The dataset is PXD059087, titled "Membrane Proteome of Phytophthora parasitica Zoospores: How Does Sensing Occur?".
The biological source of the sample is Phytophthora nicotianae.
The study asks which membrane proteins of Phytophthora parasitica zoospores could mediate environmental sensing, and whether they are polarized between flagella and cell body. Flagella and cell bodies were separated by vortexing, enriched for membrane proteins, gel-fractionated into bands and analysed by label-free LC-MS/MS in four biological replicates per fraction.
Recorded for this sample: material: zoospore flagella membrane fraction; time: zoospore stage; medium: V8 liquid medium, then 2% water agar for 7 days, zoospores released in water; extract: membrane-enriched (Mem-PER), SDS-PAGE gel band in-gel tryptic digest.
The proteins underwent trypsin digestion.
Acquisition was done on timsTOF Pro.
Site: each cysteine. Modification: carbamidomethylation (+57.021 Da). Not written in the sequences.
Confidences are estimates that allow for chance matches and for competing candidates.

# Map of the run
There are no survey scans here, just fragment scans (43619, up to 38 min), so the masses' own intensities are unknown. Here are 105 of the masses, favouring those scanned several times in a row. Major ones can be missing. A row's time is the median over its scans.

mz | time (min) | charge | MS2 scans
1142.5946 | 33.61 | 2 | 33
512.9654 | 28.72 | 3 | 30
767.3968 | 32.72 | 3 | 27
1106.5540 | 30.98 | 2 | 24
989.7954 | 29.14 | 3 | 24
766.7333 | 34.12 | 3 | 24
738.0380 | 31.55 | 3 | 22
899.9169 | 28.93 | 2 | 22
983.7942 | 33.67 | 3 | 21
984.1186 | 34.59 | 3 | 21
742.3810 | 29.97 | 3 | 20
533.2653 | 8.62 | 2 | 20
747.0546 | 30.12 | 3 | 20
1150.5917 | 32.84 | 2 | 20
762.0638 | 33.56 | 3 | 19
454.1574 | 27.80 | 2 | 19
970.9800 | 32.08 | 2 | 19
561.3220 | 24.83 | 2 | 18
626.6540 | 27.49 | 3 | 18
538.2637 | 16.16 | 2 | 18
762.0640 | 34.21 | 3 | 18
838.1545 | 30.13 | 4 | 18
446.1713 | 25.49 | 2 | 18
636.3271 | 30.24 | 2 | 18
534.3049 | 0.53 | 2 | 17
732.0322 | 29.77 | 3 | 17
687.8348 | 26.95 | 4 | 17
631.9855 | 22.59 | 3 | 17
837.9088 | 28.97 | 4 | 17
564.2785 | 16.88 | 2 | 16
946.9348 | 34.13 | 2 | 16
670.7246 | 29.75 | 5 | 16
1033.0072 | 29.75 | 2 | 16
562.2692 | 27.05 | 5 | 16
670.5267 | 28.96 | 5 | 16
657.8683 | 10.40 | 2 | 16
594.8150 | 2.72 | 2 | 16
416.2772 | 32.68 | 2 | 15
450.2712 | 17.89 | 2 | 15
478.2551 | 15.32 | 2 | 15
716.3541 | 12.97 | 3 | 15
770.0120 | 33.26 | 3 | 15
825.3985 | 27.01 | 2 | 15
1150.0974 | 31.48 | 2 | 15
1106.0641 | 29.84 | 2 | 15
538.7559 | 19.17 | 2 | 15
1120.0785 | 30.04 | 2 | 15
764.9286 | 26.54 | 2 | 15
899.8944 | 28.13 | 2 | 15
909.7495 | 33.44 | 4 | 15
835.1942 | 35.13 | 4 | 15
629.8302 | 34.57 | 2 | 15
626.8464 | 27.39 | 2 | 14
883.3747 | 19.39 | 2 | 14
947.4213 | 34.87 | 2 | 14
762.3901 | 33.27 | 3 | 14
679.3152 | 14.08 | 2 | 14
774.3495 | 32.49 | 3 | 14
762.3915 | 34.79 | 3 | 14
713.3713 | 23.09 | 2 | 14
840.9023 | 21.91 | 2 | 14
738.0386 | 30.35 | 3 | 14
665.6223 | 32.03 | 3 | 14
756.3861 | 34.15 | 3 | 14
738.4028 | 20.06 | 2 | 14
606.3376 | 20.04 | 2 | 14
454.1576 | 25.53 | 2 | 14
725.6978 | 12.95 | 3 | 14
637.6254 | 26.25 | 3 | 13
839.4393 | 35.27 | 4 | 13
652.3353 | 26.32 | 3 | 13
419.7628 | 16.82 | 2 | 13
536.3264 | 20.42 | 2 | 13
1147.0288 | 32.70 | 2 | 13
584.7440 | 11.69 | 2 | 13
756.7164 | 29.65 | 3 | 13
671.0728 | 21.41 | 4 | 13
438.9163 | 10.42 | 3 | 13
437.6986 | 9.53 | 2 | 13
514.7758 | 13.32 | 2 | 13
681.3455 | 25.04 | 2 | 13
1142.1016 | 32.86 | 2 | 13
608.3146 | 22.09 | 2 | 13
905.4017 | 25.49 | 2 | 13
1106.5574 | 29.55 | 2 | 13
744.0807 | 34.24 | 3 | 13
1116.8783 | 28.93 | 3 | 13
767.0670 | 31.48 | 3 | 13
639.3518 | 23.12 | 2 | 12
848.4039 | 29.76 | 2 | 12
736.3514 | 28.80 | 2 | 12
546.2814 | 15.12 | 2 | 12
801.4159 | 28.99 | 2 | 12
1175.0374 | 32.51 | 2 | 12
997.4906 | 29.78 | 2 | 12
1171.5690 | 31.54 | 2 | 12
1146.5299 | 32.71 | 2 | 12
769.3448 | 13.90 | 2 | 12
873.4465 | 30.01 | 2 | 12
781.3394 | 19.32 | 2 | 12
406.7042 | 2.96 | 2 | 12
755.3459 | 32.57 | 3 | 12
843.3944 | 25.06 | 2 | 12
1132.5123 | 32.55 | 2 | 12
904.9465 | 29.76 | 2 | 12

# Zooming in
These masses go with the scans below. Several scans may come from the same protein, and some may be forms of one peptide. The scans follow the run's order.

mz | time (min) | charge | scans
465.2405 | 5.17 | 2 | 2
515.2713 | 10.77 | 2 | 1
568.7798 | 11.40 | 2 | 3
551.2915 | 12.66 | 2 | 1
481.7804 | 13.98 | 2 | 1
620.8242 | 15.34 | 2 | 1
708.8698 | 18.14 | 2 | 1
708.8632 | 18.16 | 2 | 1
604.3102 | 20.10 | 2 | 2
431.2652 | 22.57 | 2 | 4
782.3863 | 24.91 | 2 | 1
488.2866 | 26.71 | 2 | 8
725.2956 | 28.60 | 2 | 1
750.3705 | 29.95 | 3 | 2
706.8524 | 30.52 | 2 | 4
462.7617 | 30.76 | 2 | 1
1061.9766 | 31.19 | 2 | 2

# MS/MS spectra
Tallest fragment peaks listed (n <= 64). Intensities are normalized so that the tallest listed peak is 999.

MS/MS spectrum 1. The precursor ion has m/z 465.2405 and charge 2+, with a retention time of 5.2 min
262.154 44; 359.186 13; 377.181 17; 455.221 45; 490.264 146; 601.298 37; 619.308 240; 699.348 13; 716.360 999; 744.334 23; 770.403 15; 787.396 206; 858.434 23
Suggested sequence: AAAPELDSR [confident]
From: Transmembrane protein 230 (L916_10016, W2IW50)
Explained peaks:
ion	m/z
y2	262.15
y3	377.18
y4	490.26
y5-H2O	601.30
y5	619.31
y6	716.36
y7	787.40
y8	858.43

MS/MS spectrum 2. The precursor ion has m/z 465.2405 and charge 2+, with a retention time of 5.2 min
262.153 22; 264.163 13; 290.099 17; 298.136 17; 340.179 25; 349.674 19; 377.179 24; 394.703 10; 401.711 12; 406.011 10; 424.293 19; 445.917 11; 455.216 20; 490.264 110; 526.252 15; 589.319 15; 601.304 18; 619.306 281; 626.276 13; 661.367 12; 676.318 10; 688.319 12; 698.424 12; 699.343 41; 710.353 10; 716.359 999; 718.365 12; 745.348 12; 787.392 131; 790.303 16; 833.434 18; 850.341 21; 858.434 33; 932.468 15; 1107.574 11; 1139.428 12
The same precursor as scan 1 and at about the same time. Shared peaks include scan 1's y2, y3, y4, y5, y6, y7 and y8.
Suggested sequence: AAAPELDSR [confident]
From: Transmembrane protein 230 (L916_10016, W2IW50)
Explained peaks:
ion	m/z
y2	262.15
y6-H2O(2+)	349.67
y3	377.18
internal PELD	455.22
y4	490.26
y5	619.31
y6	716.36
y7	787.39
y8	858.43

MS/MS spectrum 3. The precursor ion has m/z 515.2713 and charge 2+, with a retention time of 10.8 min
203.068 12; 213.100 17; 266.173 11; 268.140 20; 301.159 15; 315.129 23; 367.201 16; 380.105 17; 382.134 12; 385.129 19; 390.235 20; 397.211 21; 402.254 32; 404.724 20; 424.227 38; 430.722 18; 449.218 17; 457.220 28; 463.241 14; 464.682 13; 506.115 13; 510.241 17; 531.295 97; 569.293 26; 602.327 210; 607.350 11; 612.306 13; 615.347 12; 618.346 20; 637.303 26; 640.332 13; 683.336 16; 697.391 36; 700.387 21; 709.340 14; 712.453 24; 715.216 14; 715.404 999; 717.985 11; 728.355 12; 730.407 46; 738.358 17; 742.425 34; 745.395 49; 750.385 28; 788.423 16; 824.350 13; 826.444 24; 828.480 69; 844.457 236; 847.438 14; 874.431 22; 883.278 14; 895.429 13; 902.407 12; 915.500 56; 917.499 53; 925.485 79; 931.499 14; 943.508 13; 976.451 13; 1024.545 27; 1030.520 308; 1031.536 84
Suggested sequence: NAELAEVQR [confident]
From: Flagellar radial spoke protein 3 (AM587_10005093, A0A0W8E0B1)
Explained peaks:
ion	m/z
b3	315.13
y4	531.30
y5	602.33
y6-H2O	697.39
b7-H2O	709.34
y6	715.40
y7-H2O	826.44
y7	844.46
y8	915.50

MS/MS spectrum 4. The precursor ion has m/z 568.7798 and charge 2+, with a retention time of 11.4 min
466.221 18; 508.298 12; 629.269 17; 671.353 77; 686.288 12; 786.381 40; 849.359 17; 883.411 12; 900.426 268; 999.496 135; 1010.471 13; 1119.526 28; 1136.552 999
Suggested sequence: HVNDYGYLR [confident]
From: Purple acid phosphatase (L915_07998, W2GX87)
Explained peaks:
ion	m/z
b5	629.27
y5	671.35
b6	686.29
y6	786.38
b7	849.36
y7	900.43
y8	999.50
prec	1136.55

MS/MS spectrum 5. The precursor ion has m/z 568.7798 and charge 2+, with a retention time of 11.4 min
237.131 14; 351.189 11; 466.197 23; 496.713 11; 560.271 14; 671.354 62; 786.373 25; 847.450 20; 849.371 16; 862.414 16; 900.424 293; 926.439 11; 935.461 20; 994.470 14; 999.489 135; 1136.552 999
The same precursor as scan 4 and at about the same time. The peaks in common include that scan's y5, y6, y7 and y8.
Suggested sequence: HVNDYGYLR [confident]
From: Purple acid phosphatase (L915_07998, W2GX87)
Explained peaks:
ion	m/z
b2	237.13
b4	466.20
prec-NH3(2+)	560.27
y5	671.35
y6	786.37
y7	900.42
y8	999.49
prec	1136.55

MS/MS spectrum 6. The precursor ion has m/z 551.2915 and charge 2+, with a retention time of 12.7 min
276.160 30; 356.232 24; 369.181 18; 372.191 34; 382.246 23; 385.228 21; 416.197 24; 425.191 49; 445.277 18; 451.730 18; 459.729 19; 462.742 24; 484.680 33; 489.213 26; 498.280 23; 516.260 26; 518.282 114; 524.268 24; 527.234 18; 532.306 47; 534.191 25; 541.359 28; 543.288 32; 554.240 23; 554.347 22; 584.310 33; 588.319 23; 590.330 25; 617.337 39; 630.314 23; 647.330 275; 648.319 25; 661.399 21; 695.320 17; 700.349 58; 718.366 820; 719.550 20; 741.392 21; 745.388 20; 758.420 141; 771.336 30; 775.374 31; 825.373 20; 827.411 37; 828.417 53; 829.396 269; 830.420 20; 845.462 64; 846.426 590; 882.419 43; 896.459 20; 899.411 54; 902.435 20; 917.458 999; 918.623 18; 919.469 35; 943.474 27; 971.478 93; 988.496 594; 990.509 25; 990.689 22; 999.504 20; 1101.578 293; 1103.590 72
Suggested sequence: LAAQAELEEK [confident]
From: Flagellar radial spoke protein 3 (AM587_10005093, A0A0W8E0B1)
Explained peaks:
ion	m/z
y2	276.16
y4	518.28
b6	584.31
y5-NH3	630.31
y5	647.33
y6-H2O	700.35
y6	718.37
y7-H2O	828.42
y7-NH3	829.40
y7	846.43
y8	917.46
y9-NH3	971.48
y9	988.50
prec	1101.58

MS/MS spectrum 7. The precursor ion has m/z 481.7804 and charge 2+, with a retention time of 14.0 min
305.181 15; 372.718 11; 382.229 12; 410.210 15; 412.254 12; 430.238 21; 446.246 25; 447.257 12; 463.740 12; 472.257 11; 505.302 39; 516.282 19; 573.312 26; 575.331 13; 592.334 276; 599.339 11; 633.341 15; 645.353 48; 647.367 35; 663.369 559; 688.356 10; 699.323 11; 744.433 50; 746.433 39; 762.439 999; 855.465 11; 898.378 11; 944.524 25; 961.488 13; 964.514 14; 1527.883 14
Suggested sequence: SIVASSLASK [confident]
From: Leukotriene A-4 hydrolase (AM587_10011396, A0A0W8CXJ3)
Explained peaks:
ion	m/z
y3	305.18
y8-H2O(2+)	372.72
y5	505.30
y6	592.33
y7-H2O	645.35
y7	663.37
y8-H2O	744.43
y8	762.44

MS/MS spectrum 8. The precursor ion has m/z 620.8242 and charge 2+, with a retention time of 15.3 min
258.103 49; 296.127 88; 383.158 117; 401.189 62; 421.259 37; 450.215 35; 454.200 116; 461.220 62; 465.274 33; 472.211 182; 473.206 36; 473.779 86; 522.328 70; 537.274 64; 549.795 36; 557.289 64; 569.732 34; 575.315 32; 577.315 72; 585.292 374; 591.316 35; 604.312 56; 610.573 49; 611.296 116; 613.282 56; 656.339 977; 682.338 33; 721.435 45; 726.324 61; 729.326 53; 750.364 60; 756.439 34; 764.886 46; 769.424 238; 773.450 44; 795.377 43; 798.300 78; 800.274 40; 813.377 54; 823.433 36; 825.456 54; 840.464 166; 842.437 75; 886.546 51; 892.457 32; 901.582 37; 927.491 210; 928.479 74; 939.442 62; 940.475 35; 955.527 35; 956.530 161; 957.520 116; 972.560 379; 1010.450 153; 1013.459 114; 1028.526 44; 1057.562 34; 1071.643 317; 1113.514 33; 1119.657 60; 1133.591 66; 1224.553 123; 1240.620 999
Suggested sequence: DPTSALPPASER [fairly confident]
From: Leukotriene A-4 hydrolase (AM587_10011396, A0A0W8CXJ3)
Explained peaks:
ion	m/z
b3-H2O	296.13
b4-H2O	383.16
b5-H2O	454.20
b5	472.21
b6	585.29
y6	656.34
b7	682.34
y7	769.42
y8-NH3	823.43
y8	840.46
y9	927.49
y10	1028.53
prec	1240.62

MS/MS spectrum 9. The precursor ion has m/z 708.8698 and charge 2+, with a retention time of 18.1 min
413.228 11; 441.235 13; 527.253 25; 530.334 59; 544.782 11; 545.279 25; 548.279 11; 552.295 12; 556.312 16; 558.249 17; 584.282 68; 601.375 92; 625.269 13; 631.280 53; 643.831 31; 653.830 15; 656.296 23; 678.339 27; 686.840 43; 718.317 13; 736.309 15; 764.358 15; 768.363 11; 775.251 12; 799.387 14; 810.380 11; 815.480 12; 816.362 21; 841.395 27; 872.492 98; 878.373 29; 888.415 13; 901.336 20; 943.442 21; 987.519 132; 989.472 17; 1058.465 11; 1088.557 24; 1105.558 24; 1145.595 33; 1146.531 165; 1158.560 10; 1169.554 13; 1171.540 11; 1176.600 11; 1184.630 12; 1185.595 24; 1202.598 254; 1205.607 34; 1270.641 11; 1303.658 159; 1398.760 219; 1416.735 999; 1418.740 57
Suggested sequence: ITGGTDGDVAGNVIK [confident]
From: Leukotriene A-4 hydrolase (AM587_10011396, A0A0W8CXJ3)
Explained peaks:
ion	m/z
b6-H2O	527.25
y5	530.33
y11(2+)	544.78
b7-H2O	584.28
y6	601.38
y14-NH3(2+)	643.83
y8	815.48
b9	816.36
y9	872.49
y10	987.52
b12	1058.47
y11	1088.56
y12	1145.60
y13-NH3	1185.60
y13	1202.60
b14	1270.64
y14	1303.66
prec	1416.74

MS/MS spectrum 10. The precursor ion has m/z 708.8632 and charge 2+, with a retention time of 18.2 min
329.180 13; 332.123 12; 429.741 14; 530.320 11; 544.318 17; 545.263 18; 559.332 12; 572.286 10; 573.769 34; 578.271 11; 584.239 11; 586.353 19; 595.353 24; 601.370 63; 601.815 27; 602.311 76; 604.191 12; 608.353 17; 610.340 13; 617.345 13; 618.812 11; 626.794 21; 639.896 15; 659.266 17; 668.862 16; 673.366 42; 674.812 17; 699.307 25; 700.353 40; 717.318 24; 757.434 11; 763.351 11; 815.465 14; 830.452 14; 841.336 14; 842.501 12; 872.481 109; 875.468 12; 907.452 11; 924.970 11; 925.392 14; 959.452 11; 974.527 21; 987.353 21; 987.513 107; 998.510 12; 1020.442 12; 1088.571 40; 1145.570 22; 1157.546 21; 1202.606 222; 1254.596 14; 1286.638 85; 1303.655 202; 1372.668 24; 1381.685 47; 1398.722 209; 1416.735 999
Same precursor as scan 9 and at about the same time. Shared peaks include that scan's y6, y8, y9, y10, y11, y12, y13 and y14.
Suggested sequence: ITGGTDGDVAGNVIK [fairly confident]
From: Leukotriene A-4 hydrolase (AM587_10011396, A0A0W8CXJ3)
Explained peaks:
ion	m/z
b4	329.18
y5	530.32
b6	545.26
y6	601.37
y13(2+)	601.82
b8-H2O	699.31
prec-NH3(2+)	700.35
b8	717.32
y8	815.47
y9	872.48
y10	987.51
y11	1088.57
y12	1145.57
b13	1157.55
y13	1202.61
y14-NH3	1286.64
y14	1303.66
prec	1416.74

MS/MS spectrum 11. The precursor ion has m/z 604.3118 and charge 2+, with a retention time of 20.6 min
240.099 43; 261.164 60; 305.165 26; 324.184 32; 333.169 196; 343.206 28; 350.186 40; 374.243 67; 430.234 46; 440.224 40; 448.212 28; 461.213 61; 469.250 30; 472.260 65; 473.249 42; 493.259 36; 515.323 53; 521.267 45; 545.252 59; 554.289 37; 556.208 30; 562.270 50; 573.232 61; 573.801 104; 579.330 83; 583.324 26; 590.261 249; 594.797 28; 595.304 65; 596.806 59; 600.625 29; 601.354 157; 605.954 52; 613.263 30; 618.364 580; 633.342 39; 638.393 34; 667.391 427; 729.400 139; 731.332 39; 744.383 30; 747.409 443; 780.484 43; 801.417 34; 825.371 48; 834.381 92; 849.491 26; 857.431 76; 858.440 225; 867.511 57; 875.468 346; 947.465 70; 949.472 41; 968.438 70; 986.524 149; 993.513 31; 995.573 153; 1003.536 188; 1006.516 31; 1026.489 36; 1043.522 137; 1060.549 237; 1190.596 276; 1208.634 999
Suggested sequence: FGQQEPFLNK [confident]
From: Leukotriene A-4 hydrolase (AM587_10011396, A0A0W8CXJ3)
Explained peaks:
ion	m/z
internal FL	261.16
a3	305.17
y3	374.24
b4	461.21
internal PFLN	472.26
y8-H2O(2+)	493.26
a5	562.27
b5-NH3	573.23
b5	590.26
prec-H2O(2+)	595.30
y5	618.36
y6-H2O	729.40
y6	747.41
b7	834.38
y7-NH3	858.44
y7	875.47
b8	947.47
y8	1003.54
y9-NH3	1043.52
y9	1060.55

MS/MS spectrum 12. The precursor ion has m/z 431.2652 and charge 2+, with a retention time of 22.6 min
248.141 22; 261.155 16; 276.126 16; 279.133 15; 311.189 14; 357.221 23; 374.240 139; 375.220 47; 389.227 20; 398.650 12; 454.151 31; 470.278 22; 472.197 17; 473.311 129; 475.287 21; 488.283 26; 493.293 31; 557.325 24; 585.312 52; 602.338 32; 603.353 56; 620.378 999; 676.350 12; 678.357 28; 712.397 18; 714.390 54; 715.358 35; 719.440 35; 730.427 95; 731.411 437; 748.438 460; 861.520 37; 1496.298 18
Suggested sequence: IQFVLNK [confident]
From: Purple acid phosphatase (L915_07998, W2GX87)
Explained peaks:
ion	m/z
y2	261.16
y3	374.24
b4-H2O	470.28
y4	473.31
b4	488.28
y5-NH3	603.35
y5	620.38
y6-NH3	731.41
y6	748.44
prec	861.52

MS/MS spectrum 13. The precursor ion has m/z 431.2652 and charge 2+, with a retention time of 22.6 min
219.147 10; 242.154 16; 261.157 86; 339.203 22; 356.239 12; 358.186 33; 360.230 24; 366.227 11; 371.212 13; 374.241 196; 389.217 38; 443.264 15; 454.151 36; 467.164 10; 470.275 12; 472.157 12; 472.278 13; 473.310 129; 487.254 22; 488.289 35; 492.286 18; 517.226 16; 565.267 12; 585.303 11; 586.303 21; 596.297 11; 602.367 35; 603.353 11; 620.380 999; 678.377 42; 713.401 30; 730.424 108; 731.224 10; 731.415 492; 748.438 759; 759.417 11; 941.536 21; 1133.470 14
Same precursor as scan 12 and at about the same time. Shared peaks include scan 12's b4, y2, y3, y4, y5 and y6.
Suggested sequence: IQFVLNK [confident]
From: Purple acid phosphatase (L915_07998, W2GX87)
Explained peaks:
ion	m/z
b2	242.15
y2	261.16
internal FVL	360.23
b3-H2O	371.21
y3	374.24
b3	389.22
b4-H2O	470.28
y4	473.31
b4	488.29
y5-NH3	603.35
y5	620.38
y6-NH3	731.42
y6	748.44

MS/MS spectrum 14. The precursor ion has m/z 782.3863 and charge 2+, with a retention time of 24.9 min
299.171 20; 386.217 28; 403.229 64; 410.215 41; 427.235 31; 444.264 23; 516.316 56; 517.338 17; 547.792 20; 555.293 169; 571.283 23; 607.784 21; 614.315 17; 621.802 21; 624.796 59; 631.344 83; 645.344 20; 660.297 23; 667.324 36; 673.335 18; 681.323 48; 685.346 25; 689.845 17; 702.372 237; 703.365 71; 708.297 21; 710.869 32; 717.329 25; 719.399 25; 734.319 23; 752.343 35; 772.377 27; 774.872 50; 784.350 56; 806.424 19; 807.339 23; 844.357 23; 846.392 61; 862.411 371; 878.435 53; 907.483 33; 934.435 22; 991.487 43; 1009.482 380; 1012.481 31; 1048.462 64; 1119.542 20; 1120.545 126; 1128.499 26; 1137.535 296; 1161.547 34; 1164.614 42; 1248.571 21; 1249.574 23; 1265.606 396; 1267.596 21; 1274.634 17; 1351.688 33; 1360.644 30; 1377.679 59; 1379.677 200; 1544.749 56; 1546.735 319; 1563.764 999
Suggested sequence: ANIQQFCADIQAGK [confident]
From: Leukotriene A-4 hydrolase (AM587_10011396, A0A0W8CXJ3)
Explained peaks:
ion	m/z
b3	299.17
y4	403.23
b4	427.24
y5	516.32
b5	555.29
y6-NH3	614.32
y11-NH3(2+)	624.80
y6	631.34
y12-NH3(2+)	681.32
y7-NH3	685.35
y12(2+)	689.85
y7	702.37
y8	862.41
y9	1009.48
b9	1048.46
y10-H2O	1119.54
y10	1137.54
b10	1161.55
y11-NH3	1248.57
y11-NH3 M+1	1249.57
y11	1265.61
b12	1360.64
prec	1563.76

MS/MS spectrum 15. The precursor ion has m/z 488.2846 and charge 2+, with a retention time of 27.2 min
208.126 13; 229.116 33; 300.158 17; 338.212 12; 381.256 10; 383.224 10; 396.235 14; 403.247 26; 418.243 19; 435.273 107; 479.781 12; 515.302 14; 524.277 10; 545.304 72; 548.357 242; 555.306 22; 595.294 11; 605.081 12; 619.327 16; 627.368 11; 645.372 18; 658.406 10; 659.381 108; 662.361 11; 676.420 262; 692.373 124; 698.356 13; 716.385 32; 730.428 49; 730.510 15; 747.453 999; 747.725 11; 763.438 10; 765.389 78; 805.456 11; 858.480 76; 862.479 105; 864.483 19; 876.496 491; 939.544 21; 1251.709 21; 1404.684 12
Suggested sequence: VEAQLLFR [confident]
From: Leukotriene A-4 hydrolase (AM587_10011396, A0A0W8CXJ3)
Explained peaks:
ion	m/z
b2	229.12
b3	300.16
y3-NH3	418.24
y3	435.27
b5-NH3	524.28
y4	548.36
y5	676.42
y6-NH3	730.43
y6	747.45
y7-H2O	858.48
y7	876.50

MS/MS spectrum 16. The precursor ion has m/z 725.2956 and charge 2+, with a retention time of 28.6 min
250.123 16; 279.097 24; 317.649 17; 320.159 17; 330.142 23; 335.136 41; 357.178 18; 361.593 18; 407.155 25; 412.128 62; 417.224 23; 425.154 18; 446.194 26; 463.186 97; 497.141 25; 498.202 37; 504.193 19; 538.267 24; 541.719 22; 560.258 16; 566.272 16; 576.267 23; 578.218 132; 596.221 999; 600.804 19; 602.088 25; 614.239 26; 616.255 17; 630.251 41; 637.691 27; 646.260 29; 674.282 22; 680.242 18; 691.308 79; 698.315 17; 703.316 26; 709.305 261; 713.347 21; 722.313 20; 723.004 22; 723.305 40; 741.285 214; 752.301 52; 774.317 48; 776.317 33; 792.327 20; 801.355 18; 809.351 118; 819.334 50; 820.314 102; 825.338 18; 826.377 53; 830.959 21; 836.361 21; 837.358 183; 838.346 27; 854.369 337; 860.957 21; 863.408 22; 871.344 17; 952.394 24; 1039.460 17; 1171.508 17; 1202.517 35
Suggested sequence: GYNYDQIPSYDD [confident]
From: Transmembrane protein 230 (L916_10016, W2IW50)
Explained peaks:
ion	m/z
internal YD	279.10
b3	335.14
internal DQI	357.18
internal YDQ	407.16
internal PSYD	463.19
b4	498.20
y5	596.22
y6	709.31
b6	741.29
a7	826.38
b7-H2O	836.36
y7	837.36
b7	854.37
y8	952.39

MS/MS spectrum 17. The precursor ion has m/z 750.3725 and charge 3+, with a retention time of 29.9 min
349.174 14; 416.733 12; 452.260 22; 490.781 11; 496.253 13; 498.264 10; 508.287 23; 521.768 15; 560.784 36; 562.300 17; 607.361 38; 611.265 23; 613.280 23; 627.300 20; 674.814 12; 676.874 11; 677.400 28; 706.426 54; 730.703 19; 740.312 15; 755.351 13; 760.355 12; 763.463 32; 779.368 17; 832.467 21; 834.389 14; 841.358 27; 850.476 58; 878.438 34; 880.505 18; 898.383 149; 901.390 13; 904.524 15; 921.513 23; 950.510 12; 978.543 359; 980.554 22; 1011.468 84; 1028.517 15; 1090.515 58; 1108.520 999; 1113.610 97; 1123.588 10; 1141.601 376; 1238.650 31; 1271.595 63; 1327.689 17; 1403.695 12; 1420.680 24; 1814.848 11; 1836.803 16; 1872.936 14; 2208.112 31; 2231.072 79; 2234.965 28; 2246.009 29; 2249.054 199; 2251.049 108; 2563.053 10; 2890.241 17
Suggested sequence: GTVHIVVGSAGYPLGTEDFSDK [confident]
From: Purple acid phosphatase (L915_07998, W2GX87)
Explained peaks:
ion	m/z
y3	349.17
b9-H2O(2+)	416.73
b10-H2O(2+)	452.26
b5	508.29
b12-H2O(2+)	562.30
b6	607.36
y5	611.27
internal PLGTED	613.28
y11-H2O(2+)	627.30
b7	706.43
y6	740.31
b9-H2O	832.47
y7	841.36
b9	850.48
y8	898.38
b10	921.51
b11	978.54
y9	1011.47
y10-H2O	1090.52
y10	1108.52
a12	1113.61
b12-H2O	1123.59
b12	1141.60
b13	1238.65
y11	1271.60

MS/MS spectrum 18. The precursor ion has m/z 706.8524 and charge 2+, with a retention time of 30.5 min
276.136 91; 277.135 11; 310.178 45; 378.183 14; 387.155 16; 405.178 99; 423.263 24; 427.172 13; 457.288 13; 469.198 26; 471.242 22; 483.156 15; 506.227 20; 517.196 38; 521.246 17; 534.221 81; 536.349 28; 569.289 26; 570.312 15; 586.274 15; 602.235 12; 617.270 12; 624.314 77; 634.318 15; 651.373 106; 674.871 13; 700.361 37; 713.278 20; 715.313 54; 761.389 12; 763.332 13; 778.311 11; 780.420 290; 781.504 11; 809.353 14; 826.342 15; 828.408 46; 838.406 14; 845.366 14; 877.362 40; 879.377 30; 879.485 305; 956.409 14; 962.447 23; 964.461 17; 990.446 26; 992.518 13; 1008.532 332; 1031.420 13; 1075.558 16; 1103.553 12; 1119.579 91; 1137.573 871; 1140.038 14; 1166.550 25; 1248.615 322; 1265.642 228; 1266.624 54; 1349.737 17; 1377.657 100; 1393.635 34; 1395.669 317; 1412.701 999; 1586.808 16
Suggested sequence: FQEEVEDLIYK [confident]
From: Purple acid phosphatase (L915_07998, W2GX87)
Explained peaks:
ion	m/z
b2	276.14
y2	310.18
internal QEE	387.16
b3	405.18
y3	423.26
a4	506.23
b4-NH3	517.20
b4	534.22
y4	536.35
y9(2+)	569.29
y10-H2O(2+)	624.31
y5	651.37
y6	780.42
b7	877.36
y7	879.49
a8	962.45
b8	990.45
y8	1008.53
y9	1137.57
y10-NH3	1248.62
y10	1265.64
prec	1412.70

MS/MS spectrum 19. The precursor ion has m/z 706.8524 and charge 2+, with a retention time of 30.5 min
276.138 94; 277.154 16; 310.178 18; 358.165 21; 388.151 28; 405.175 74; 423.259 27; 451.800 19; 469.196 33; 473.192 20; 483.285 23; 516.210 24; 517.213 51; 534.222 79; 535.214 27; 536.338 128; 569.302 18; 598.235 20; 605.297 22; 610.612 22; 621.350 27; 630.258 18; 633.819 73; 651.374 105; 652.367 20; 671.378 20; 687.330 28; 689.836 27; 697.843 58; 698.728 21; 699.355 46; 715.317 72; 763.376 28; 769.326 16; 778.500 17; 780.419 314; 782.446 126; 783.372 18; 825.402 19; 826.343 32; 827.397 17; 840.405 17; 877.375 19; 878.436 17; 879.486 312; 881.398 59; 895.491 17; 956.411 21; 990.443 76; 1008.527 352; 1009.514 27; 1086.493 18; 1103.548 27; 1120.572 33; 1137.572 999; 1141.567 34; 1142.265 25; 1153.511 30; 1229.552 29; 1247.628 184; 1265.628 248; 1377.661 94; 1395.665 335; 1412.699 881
Same precursor as scan 18 and at about the same time. The peaks in common include scan 18's y3, y4, y5, y6, y7, y8, y9 and y10.
Suggested sequence: FQEEVEDLIYK [confident]
From: Purple acid phosphatase (L915_07998, W2GX87)
Explained peaks:
ion	m/z
b2	276.14
internal IY	277.15
y2	310.18
internal EEV	358.17
b3-NH3	388.15
b3	405.18
y3	423.26
internal EVED	473.19
b4-H2O	516.21
b4	534.22
y4	536.34
y5	651.37
prec-H2O(2+)	697.84
y6	780.42
y7	879.49
b8	990.44
y8	1008.53
b9-NH3	1086.49
y9	1137.57
y10-H2O	1247.63
y10	1265.63
prec	1412.70

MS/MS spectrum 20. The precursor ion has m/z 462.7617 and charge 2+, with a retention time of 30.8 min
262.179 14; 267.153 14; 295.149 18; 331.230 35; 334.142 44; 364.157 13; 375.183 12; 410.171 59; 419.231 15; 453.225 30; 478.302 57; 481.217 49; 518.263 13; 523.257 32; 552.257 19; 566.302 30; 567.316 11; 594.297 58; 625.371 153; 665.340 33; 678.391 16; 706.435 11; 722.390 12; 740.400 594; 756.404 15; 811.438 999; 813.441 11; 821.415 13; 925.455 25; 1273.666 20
Suggested sequence: IADFFLAK [confident]
From: Leukotriene A-4 hydrolase (AM587_10011396, A0A0W8CXJ3)
Explained peaks:
ion	m/z
y3	331.23
internal ADF	334.14
internal DFF	410.17
y4	478.30
internal DFFL	523.26
a5	566.30
b5	594.30
y5	625.37
y6-H2O	722.39
y6	740.40
y7	811.44

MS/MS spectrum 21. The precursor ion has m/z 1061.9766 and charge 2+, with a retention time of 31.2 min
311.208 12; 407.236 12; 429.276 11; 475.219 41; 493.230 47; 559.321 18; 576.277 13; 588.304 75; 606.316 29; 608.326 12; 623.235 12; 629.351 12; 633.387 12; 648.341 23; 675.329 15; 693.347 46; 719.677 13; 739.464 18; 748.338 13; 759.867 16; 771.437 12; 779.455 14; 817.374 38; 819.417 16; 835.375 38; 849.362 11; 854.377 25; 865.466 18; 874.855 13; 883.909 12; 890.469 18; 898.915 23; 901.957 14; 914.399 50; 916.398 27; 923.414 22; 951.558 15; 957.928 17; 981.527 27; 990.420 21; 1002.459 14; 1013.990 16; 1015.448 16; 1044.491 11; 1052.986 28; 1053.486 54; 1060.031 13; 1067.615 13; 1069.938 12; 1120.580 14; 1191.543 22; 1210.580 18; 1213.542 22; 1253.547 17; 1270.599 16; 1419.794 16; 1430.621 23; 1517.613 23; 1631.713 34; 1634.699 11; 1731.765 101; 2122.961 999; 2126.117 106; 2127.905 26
Suggested sequence: DYLTLSCGPTTGDGDYLM[Oxidation]K [fairly confident]
From: Purple acid phosphatase (L915_07998, W2GX87)
Explained peaks:
ion	m/z
y3	407.24
b4-H2O	475.22
b4	493.23
b5-H2O	588.30
b5	606.32
b6-H2O	675.33
b6	693.35
b7-H2O	835.38
y8	914.40
y9	1015.45
b11-H2O	1191.54
y11	1213.54
y12-NH3	1253.55
y13	1430.62
y14	1517.61
y16	1731.77

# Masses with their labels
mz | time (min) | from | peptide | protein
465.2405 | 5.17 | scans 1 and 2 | AAAPELDSR | Transmembrane protein 230 (W2IW50)
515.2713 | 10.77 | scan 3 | NAELAEVQR | Flagellar radial spoke protein 3 (A0A0W8E0B1)
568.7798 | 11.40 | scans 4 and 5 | HVNDYGYLR | Purple acid phosphatase (W2GX87)
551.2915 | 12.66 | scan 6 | LAAQAELEEK | Flagellar radial spoke protein 3 (A0A0W8E0B1)
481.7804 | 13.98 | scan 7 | SIVASSLASK | Leukotriene A-4 hydrolase (A0A0W8CXJ3)
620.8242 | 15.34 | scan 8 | DPTSALPPASER | Leukotriene A-4 hydrolase (A0A0W8CXJ3)
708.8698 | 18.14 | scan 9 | ITGGTDGDVAGNVIK | Leukotriene A-4 hydrolase (A0A0W8CXJ3)
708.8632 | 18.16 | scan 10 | ITGGTDGDVAGNVIK | Leukotriene A-4 hydrolase (A0A0W8CXJ3)
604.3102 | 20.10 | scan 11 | FGQQEPFLNK | Leukotriene A-4 hydrolase (A0A0W8CXJ3)
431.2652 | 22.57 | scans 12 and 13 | IQFVLNK | Purple acid phosphatase (W2GX87)
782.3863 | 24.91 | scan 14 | ANIQQFCADIQAGK | Leukotriene A-4 hydrolase (A0A0W8CXJ3)
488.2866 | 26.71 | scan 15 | VEAQLLFR | Leukotriene A-4 hydrolase (A0A0W8CXJ3)
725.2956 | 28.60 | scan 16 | GYNYDQIPSYDD | Transmembrane protein 230 (W2IW50)
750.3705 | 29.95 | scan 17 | GTVHIVVGSAGYPLGTEDFSDK | Purple acid phosphatase (W2GX87)
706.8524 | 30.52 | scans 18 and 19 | FQEEVEDLIYK | Purple acid phosphatase (W2GX87)
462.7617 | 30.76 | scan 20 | IADFFLAK | Leukotriene A-4 hydrolase (A0A0W8CXJ3)
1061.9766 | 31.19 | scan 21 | DYLTLSCGPTTGDGDYLM[Oxidation]K | Purple acid phosphatase (W2GX87)

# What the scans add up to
- Scans 1, 2 and 16: 2 peptides of Transmembrane protein 230 (L916_10016, W2IW50). These scans cover residues 36-44 and 111-122 of its 122 residues.
- Scans 3 and 6: 2 peptides of Flagellar radial spoke protein 3 (AM587_10005093, A0A0W8E0B1). These scans cover residues 235-243 and 266-275 of its 352 residues.
- Scans 4, 5, 12, 13, 17, 18, 19 and 21: 5 peptides of Purple acid phosphatase (L915_07998, W2GX87). These scans cover residues 100-118, 489-499, 530-551, 559-567 and 577-583 of its 598 residues.
- Scans 7, 8, 9, 10, 11, 14, 15 and 20: 7 peptides of Leukotriene A-4 hydrolase (AM587_10011396, A0A0W8CXJ3). These scans cover residues 160-169, 178-191, 414-421, 702-716, 901-908, 913-924 and 982-991 of its 1058 residues.